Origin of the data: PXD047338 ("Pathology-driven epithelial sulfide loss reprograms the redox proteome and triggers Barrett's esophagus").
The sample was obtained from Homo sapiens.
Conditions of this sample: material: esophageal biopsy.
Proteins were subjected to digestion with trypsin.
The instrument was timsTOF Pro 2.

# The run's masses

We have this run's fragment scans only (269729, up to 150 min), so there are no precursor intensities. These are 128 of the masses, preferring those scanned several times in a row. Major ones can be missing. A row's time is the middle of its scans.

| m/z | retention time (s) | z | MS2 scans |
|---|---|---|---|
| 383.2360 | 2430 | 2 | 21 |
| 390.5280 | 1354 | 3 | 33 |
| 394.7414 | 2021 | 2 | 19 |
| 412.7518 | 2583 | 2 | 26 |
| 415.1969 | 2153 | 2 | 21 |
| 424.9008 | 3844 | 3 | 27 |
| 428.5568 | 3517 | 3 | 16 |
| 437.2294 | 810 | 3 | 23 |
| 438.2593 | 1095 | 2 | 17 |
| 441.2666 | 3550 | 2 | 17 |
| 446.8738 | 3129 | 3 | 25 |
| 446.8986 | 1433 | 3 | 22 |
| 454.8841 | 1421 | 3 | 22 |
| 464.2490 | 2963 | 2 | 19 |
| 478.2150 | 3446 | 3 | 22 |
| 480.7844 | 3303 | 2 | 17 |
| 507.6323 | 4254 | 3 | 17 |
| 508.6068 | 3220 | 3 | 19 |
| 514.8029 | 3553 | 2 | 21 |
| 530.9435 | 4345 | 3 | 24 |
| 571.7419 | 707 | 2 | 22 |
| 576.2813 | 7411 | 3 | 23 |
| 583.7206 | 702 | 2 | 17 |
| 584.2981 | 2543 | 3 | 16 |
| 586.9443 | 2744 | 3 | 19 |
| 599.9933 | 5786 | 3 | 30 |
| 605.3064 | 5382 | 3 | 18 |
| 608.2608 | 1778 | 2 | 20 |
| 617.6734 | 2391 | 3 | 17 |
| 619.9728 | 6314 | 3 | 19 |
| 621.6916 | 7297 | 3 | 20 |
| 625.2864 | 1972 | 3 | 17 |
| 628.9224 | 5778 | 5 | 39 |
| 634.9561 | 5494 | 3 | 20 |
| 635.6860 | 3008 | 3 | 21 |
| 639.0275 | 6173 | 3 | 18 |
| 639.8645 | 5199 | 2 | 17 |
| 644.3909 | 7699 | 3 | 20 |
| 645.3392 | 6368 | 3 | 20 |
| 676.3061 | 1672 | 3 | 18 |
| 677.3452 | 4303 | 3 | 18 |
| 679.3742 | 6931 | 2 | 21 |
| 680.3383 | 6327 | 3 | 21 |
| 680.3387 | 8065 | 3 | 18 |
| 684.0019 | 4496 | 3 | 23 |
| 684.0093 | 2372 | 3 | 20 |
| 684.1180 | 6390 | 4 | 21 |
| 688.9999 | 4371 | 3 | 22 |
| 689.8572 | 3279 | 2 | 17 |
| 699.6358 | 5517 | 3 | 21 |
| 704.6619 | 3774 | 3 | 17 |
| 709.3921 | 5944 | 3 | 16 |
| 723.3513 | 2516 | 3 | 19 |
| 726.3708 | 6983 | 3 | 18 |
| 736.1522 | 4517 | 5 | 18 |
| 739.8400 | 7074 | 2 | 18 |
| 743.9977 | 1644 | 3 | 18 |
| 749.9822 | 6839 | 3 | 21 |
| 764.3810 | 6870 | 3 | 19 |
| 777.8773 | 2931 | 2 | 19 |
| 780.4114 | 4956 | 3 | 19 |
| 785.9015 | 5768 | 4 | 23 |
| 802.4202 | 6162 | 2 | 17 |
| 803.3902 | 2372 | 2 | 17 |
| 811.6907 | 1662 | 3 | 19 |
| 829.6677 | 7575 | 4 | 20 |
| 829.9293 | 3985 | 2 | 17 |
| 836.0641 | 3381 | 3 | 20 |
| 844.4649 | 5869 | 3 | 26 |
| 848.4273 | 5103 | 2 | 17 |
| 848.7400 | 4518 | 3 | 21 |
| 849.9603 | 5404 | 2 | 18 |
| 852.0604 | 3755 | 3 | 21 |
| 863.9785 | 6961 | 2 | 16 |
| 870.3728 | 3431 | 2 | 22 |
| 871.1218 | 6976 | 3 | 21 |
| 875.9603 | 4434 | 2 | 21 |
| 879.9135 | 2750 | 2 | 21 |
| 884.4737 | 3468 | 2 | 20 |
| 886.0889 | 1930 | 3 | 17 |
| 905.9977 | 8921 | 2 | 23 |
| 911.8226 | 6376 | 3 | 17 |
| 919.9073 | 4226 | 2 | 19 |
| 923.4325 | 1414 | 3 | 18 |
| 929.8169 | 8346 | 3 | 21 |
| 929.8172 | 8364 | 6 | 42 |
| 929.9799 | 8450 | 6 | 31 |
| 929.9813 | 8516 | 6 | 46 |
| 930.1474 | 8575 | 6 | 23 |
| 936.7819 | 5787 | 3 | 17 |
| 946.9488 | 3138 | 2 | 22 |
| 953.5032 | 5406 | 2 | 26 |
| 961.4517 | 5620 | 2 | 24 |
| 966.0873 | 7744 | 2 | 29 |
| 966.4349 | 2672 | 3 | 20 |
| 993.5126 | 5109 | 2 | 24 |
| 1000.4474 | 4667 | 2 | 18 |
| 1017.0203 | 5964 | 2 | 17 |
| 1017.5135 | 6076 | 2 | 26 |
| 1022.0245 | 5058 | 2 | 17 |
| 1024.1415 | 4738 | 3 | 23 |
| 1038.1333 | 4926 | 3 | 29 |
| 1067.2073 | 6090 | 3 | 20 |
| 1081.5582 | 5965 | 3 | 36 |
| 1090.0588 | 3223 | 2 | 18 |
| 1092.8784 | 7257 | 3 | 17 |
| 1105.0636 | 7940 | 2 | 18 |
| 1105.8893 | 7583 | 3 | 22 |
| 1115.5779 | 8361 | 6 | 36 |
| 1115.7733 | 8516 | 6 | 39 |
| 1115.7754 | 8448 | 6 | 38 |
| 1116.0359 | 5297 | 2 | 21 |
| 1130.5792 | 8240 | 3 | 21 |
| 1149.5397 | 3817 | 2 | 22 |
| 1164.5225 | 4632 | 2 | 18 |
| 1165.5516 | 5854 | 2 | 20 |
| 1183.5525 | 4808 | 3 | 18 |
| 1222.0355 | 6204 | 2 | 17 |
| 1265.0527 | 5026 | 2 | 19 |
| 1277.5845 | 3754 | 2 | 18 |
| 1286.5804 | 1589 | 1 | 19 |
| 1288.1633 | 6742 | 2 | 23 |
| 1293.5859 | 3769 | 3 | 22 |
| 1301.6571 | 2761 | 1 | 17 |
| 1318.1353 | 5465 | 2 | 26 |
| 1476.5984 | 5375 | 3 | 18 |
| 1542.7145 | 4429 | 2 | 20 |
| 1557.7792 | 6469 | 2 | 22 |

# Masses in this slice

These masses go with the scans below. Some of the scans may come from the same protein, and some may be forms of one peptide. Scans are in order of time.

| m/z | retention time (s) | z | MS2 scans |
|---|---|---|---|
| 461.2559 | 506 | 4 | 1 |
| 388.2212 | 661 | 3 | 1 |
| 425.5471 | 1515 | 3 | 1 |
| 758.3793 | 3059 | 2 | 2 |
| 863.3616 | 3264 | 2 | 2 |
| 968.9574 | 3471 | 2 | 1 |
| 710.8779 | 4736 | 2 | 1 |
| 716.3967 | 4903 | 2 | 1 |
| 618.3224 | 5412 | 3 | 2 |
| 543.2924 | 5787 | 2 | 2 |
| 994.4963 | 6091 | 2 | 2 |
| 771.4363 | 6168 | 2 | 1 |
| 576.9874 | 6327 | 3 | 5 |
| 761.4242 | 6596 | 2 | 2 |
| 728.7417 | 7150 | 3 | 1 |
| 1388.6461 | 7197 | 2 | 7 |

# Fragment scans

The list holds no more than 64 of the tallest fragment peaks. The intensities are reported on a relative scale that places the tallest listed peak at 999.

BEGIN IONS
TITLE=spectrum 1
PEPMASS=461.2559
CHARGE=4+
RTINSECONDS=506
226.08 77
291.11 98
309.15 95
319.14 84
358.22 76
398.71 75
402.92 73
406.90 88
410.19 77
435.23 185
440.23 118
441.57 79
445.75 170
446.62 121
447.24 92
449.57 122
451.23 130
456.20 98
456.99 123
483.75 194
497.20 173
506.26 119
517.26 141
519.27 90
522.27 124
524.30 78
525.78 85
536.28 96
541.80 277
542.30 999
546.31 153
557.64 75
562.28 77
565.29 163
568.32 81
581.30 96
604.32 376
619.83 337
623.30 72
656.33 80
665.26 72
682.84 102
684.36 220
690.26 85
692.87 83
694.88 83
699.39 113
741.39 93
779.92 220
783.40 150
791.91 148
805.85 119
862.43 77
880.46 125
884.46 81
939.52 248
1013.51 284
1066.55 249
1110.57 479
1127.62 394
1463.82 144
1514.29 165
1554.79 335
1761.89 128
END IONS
Assignments: y5 (604.32); b7++ (398.71); b9++ +TN (506.26); b10 +V (1110.57); b11++ +K (619.83); b12++ +E (684.36); b13++ +N (741.39); b14++ +T (791.91); b8-H2O++ (440.23); b14-NH3++ (783.40); parent-NH3++++ (456.99)
What it could be: {"SRGQNRPTNVKENTIK": "probable"}

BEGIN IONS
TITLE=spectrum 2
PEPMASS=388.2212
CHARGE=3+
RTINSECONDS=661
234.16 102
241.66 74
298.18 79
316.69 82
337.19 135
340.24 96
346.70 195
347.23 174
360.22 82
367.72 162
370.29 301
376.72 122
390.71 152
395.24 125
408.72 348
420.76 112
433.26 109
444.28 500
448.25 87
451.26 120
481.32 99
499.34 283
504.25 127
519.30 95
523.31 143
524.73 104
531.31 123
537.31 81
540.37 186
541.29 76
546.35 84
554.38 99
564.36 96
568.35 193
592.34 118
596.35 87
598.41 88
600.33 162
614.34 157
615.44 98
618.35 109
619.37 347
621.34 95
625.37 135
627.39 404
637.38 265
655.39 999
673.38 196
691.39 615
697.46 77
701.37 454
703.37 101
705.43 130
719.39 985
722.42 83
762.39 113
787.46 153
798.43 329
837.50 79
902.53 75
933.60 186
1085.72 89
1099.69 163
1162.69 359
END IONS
Assignments: y3 +LSK (347.23); y4 +P (444.28); y5 +S (531.31); y6 +S (618.35); b6 (719.39); b7++ +P (408.72); y6-H2O (600.33); b4-CH4SO (481.32); b5-H2O (614.34); b6-CH4SO (655.39); b6-H2O (701.37); b7-H2O (798.43); a3 (370.29); int SPL (298.18)
What it could be: {"RKIM[+15.9949]SSPLSK": "probable"}

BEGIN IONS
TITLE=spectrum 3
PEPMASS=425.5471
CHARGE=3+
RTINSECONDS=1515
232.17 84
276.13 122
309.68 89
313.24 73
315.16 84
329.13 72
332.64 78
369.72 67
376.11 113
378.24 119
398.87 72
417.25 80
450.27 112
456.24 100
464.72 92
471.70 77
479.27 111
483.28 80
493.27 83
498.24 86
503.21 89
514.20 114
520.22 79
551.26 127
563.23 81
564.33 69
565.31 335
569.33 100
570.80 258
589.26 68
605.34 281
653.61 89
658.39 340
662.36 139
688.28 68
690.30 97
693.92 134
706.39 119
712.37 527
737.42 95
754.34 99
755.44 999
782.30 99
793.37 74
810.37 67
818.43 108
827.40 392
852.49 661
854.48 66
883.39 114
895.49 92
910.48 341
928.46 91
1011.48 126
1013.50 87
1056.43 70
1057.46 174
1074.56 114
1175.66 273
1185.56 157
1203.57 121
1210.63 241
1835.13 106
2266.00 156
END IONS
Assignments: y3 +RFK (450.27); y4 +D (565.31); y5 +F (712.37); y6 +D (827.40); y7 +T (928.46); y7++ (464.72); y9 +KM[+15.9949] (1203.57); b5 (563.23); y6-NH3 (810.37); y8-CH4SO (1011.48); y8-H2O (1057.46); y9-H2O (1185.56)
What it could be: {"AKM[+15.9949]TDFDRFK": "secure"}

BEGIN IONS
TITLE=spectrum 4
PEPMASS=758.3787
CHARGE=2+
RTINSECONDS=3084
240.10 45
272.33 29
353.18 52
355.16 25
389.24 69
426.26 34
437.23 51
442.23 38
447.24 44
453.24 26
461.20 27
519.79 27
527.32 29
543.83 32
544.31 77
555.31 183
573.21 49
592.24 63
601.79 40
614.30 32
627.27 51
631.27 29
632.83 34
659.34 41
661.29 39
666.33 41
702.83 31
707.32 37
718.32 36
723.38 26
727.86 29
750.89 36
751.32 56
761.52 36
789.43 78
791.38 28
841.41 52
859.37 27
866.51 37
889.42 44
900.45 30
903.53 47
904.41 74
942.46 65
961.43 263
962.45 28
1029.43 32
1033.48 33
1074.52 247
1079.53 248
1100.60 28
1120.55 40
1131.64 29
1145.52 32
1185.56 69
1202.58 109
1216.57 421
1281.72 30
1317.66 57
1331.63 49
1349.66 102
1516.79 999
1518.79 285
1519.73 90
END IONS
Assignments: y3 +IEK (389.24); y8 (904.41); y9 +G (961.43); y10 +L (1074.52); y11 +Q (1202.58); y11++ (601.79); y12 +E (1331.63); y12++ (666.33); b4 (442.23); b5 +L (555.31); y11-NH3 (1185.56); a5 (527.32)
What it could be: {"IAEQLGDGDEVIEK": "probable"}

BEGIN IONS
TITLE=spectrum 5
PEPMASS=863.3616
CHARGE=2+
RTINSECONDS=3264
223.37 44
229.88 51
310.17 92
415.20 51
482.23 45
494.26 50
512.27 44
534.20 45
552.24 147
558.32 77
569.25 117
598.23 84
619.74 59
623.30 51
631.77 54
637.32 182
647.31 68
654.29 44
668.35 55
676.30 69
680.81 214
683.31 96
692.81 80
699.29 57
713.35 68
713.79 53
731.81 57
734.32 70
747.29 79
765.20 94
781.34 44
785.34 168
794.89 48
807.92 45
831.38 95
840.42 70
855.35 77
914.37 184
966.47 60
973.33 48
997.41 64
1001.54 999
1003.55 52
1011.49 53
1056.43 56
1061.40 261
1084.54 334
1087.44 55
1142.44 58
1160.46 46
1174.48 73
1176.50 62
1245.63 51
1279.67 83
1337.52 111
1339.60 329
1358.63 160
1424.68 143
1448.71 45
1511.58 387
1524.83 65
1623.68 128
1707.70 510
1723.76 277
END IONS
Assignments: y2 +YK (310.17); y4 +GD (482.23); y5 +S (569.25); y7 +DT (785.34); y8 +E (914.37); y9 +M[+15.9949] (1061.40); y10 +I (1174.48); y11 +M[+31.9898] (1337.52); y13 +SS (1511.58); b5 (552.24); b9 (1056.43); y13-H2O++ (747.29); b6-H2O (647.31)
What it could be: {"TLSSM[+31.9898]IM[+15.9949]EDTSGDYK": "probable"}

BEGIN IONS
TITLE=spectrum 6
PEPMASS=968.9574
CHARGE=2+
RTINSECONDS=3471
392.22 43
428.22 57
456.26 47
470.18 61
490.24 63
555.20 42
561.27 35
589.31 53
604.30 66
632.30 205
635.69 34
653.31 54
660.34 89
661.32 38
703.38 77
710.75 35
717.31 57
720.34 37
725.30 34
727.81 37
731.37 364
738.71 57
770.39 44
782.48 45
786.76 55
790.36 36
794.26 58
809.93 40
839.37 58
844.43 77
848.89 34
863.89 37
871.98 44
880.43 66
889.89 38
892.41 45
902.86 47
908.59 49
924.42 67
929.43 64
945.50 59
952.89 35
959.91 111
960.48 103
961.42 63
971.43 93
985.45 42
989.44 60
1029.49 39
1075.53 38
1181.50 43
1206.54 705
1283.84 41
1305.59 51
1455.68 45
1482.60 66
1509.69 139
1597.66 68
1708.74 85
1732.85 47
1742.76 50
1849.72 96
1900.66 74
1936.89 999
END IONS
Assignments: -
What it could be: no confident match

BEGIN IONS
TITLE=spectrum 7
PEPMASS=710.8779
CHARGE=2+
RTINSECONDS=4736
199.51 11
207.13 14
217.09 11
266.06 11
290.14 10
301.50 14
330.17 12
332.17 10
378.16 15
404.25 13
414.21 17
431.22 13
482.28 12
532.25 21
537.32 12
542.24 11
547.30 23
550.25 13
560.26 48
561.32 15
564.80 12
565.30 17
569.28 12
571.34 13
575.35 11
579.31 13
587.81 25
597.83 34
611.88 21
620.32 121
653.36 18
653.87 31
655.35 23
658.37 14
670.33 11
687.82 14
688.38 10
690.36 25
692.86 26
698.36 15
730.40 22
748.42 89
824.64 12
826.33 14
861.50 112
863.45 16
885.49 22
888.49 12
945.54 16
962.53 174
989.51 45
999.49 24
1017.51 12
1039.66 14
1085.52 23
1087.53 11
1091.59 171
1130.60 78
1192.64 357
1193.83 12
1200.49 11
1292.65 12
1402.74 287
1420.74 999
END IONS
Assignments: y4 (404.25); y6 +SE (620.32); y7 +K (748.42); y8 +L (861.50); y9 +T (962.53); y10 +E (1091.59); y11 +T (1192.64); y12++ +L (653.36); b3 +DLT (330.17); b5 +ET (560.26); b9 (1017.51); b10 +L (1130.60); y7-H2O (730.40); y9-NH3 (945.54); y11-H2O++ (587.81); b5-H2O (542.24); b9-H2O (999.49); a9 (989.51); parent (1420.74)
What it could be: {"DLTETLKSELSGK": "secure"}

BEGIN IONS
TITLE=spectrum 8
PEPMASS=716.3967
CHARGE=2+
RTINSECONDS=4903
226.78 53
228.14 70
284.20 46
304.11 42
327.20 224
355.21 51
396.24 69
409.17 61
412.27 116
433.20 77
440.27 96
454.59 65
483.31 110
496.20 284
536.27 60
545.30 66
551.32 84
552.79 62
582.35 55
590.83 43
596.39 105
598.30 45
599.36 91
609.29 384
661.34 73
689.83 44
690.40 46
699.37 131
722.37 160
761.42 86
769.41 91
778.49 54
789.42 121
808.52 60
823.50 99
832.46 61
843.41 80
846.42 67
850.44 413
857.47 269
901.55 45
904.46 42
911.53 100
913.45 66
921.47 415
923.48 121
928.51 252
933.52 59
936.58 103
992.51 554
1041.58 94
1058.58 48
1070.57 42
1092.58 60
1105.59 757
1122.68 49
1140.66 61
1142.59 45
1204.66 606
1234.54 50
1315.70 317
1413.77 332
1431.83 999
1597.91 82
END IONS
Assignments: y4 (496.20); y5 +L (609.29); y6 +L (722.37); y7 +Q (850.44); y8 +A (921.47); y9 +A (992.51); y10 +L (1105.59); y11 +V (1204.66); b3 +VQV (327.20); b6 +LAA (582.35); b8 +QL (823.50); b9 +L (936.58); y8-CH4SO (857.47); y9-CH4SO (928.51); y11-CH4SO (1140.66); y12-NH3 (1315.70); int VLA (284.20)
What it could be: {"VQVLAAQLLSDM[+15.9949]K": "secure"}

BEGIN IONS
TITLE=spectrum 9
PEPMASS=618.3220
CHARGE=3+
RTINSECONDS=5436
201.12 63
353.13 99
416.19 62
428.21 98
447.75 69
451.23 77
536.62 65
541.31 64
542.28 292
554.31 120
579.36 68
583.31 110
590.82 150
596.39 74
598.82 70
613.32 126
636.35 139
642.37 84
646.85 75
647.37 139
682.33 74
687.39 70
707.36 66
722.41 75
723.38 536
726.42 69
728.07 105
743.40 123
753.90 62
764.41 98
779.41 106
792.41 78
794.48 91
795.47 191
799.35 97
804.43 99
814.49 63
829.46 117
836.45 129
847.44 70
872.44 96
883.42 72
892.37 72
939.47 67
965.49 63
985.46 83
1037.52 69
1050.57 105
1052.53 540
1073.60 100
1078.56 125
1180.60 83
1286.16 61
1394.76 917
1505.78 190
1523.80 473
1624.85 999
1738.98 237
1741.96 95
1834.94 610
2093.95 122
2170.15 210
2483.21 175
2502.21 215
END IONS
Relative to scan 7, the neutral mass is about 432.20 Da heavier. Moved by the same mass: that scan's y4 to 836.45 (y7 here), y6 to 1052.53 (y9 here), y9 to 1394.76 (y12 here), y10 to 1523.80 (y13 here), y11 to 1624.85 (y14 here).
Assignments: y3 +FER (451.23); y5 +GK (636.35); y6 +S (723.38); y7 +L (836.45); y8 +E (965.49); y9 +S (1052.53); y10++ +K (590.82); y11++ +L (647.37); y12 +T (1394.76); y13 +E (1523.80); y14 +T (1624.85); y14+++ (542.28); y13-H2O (1505.78); y13-NH3++ (753.90); y14-NH3++ (804.43); a2 (201.12)
What it could be: {"DLTETLKSELSGKFER": "secure"}

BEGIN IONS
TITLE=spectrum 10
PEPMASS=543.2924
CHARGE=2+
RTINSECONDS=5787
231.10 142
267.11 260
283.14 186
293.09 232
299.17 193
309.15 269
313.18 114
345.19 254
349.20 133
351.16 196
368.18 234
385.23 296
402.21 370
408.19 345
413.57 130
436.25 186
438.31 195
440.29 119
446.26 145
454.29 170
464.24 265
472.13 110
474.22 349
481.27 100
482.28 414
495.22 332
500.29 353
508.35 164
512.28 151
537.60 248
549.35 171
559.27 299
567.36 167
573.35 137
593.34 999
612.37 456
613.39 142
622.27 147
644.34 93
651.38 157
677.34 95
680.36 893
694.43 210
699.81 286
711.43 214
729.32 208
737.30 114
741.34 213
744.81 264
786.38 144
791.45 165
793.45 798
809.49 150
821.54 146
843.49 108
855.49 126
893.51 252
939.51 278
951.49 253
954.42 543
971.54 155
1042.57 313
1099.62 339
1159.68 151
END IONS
Assignments: y2 +DP (231.10); y5 +VGS (474.22); y10 (971.54); b3 +NAL (299.17); b6 +LSL (612.37); b7 +V (711.43); b9 +GS (855.49); b5-H2O (481.27); b7-NH3 (694.43)
What it could be: {"NALLSLVGSDP": "probable"}
Looks chimeric with: M[+15.9949]FLSFPTTK, 2+, precursor 544.27. Ions: y3 (349.20); y4 (446.26); b4 (495.22); y6 (680.36); y7 (793.45)

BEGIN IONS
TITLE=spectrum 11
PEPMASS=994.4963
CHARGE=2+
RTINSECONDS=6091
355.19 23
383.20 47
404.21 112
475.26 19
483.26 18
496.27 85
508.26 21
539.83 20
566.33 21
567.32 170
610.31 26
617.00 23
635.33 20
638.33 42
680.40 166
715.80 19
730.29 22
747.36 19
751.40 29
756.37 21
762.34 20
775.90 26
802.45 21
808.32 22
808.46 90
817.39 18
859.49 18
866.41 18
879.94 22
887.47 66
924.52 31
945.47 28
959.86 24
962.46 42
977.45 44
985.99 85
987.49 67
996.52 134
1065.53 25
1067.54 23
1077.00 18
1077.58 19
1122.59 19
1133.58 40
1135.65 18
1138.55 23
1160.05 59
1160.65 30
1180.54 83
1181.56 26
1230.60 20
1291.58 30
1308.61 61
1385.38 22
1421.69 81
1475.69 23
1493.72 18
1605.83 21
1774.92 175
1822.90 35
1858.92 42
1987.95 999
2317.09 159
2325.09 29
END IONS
Assignments: y4 (404.21); y5 +A (475.26); y7 +LY (751.40); y8 +D (866.41); y10 +AQ (1065.53); y11 +D (1180.54); y12 +Q (1308.61); y13 +L (1421.69); y15 +LA (1605.83); y17++ +PA (887.47); b4 (383.20); b5 +L (496.27); b6 +A (567.32); b7 +L (680.40); b8 +Q (808.46); b11 +DAQ (1122.59); y9-NH3 (977.45); y12-NH3 (1291.58); y14-NH3 (1475.69); parent-NH3++ (985.99)
What it could be: {"VDPALALQDAQDLYAAGEK": "secure"}

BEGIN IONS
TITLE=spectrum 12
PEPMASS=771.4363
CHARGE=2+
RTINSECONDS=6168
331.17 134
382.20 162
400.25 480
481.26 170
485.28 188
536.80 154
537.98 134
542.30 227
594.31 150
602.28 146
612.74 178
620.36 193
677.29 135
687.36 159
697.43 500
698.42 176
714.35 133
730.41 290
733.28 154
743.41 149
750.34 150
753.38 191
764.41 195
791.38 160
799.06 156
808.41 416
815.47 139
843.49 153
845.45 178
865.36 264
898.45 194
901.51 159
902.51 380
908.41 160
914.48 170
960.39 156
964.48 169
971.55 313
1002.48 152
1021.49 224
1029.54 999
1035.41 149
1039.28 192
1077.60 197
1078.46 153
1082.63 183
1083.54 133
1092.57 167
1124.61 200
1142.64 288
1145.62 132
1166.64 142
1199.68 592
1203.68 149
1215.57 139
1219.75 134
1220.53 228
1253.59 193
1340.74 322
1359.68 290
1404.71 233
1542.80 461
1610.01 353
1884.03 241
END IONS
Assignments: y4 (400.25); y7 +PSI (697.43); y9 +GF (901.51); y13 (1199.68); b10 (845.45); b12 +PS (1029.54); b13-H2O (1124.61)
What it could be: {"AASLGLGAGFPSIPVGK": "favoured"}

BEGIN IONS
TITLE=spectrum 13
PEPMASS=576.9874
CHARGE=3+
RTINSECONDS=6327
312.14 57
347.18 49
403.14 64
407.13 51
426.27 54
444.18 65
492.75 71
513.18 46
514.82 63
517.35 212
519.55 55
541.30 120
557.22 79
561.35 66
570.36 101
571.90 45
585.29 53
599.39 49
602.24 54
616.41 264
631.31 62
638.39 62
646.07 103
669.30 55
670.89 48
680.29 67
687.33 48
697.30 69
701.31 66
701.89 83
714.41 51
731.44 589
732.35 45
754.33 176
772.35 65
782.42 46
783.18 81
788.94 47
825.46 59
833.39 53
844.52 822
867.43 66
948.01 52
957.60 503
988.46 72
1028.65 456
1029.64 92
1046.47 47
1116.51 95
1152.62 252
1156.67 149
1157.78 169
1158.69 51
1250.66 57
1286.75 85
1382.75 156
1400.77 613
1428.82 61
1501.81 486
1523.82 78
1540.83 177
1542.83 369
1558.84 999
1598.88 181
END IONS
Assignments: y4 (517.35); y5 +V (616.41); y6 +D (731.44); y7 +I (844.52); y8 +I (957.60); y9 +A (1028.65); y9++ (514.82); y12 +N[+0.9840]EQ (1400.77); y13 +T (1501.81); y14 +G (1558.84); b7 (701.31); b8 +A (772.35); y5-NH3 (599.39); y6-NH3 (714.41); y12-H2O (1382.75); y14-H2O (1540.83); b8-H2O (754.33); int GTN[+0.9840]E (403.14); int QAII (426.27)
What it could be: {"GIGTN[+0.9840]EQAIIDVLTKR": "favoured", "GIGTNEQ[+0.9840]AIIDVLTKR": "outside chance"}
The peaks do not settle the modification site.

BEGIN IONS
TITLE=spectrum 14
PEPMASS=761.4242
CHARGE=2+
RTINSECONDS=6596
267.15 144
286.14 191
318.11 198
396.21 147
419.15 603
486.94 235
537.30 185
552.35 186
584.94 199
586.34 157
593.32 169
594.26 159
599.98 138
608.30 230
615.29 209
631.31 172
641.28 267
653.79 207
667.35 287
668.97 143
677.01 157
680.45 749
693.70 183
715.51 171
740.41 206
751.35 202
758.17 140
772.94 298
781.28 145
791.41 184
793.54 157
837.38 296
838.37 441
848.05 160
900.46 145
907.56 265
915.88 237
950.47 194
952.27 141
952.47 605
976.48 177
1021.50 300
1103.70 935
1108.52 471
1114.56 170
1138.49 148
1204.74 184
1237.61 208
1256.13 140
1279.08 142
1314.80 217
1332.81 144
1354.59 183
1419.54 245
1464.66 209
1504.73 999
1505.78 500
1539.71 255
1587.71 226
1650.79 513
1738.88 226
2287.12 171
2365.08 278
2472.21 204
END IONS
Assignments: y6 (680.45); y7 +I (793.54); y8 +N (907.56); y10 +PV (1103.70); y10++ (552.35); y11 +T (1204.74); y12 +Q (1332.81); b2 +[+42.0106]-M[+15.9949]Q (318.11); b3 +T (419.15); b5 +PV (615.29); y12-H2O (1314.80); b9-NH3 (1021.50)
What it could be: {"[+42.0106]-M[+15.9949]QTPVNIPVPVLR": "secure"}

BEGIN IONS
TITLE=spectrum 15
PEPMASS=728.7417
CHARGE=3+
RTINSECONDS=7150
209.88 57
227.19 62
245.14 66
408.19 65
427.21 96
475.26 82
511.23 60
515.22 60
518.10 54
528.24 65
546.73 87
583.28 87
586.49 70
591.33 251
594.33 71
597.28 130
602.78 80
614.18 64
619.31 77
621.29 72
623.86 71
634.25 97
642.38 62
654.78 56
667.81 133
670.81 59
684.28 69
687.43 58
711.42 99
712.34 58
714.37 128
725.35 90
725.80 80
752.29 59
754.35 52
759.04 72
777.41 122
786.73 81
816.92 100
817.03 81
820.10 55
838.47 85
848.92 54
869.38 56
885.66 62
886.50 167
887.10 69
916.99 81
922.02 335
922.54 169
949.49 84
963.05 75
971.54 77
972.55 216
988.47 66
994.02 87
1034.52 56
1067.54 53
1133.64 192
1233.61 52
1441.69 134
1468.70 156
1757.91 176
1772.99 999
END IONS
Assignments: y8 (949.49); y8++ (475.26); y10 +AI (1133.64); y11++ +I (623.86); y16++ (886.50); y17++ +A (922.02); y18++ +V (971.54); y5-H2O (619.31); y18-NH3++ (963.05)
What it could be: {"LEVAPISDIIAIKSPDTFVR": "probable"}

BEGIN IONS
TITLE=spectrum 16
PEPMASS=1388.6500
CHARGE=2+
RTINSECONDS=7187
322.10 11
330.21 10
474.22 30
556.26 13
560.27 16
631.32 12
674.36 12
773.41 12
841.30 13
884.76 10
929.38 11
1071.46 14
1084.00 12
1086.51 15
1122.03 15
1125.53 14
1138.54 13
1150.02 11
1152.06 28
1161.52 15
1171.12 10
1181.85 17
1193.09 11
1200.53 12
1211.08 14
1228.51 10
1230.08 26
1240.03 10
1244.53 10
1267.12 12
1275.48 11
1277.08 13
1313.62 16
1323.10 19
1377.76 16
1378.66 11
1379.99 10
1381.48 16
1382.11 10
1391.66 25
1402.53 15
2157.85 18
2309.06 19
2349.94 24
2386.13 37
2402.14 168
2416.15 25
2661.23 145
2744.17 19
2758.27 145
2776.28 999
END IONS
Assignments: y5 (474.22); b11 (1228.51); b21++ (1152.06); b22 +V (2402.14); b23++ +G (1230.08); b25 +SD (2661.23); b6-H2O (631.32); b20-H2O++ (1086.51); parent (2776.28)
What it could be: {"TLSSM[+15.9949]IM[+15.9949]EDTSGDYKNALLSLVGSDP": "uncertain"}

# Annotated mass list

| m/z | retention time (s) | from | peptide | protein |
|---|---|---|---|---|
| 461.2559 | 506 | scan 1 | SRGQNRPTNVKENTIK | LSM14B |
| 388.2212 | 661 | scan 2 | RKIM[+15.9949]SSPLSK | RPL26 (or a close relative) |
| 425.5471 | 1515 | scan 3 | AKM[+15.9949]TDFDRFK | RPL14 |
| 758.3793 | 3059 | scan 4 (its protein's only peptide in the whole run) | IAEQLGDGDEVIEK | PMM1 (rests on one peptide) |
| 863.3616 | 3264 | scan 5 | TLSSM[+31.9898]IM[+15.9949]EDTSGDYK | ANXA8L1 (or a close relative) |
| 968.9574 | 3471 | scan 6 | unknown | - |
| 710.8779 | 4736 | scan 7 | DLTETLKSELSGK | ANXA8L1 (or a close relative) |
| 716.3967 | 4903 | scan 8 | VQVLAAQLLSDM[+15.9949]K | MEAK7 |
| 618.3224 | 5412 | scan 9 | DLTETLKSELSGKFER | ANXA8L1 (or a close relative) |
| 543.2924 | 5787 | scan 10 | NALLSLVGSDP | ANXA8L1 (or a close relative) |
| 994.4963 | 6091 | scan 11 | VDPALALQDAQDLYAAGEK | ANXA8L1 |
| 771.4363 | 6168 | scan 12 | AASLGLGAGFPSIPVGK (uncertain) | LSM14B, if the peptide is right |
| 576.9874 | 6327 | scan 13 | GIGTN[+0.9840]EQAIIDVLTKR (site uncertain) | ANXA8L1 (or a close relative) |
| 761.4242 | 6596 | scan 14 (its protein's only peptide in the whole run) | [+42.0106]-M[+15.9949]QTPVNIPVPVLR | GEMIN7 (rests on one peptide) |
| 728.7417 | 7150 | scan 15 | LEVAPISDIIAIKSPDTFVR | ETFA |
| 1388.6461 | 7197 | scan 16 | TLSSM[+15.9949]IM[+15.9949]EDTSGDYKNALLSLVGSDP (uncertain) | ANXA8L1 (or a close relative), if the peptide is right |

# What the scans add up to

- Scans 5, 7, 9, 10, 11 and 13: 6 peptides of Annexin A8-like protein 1 (ANXA8L1, Q5VT79). These scans cover residues 36-51, 70-85, 174-192 and 302-327 of its 327 residues. 5 of the peptides could also come from a close relative. Scan 16 may belong here too.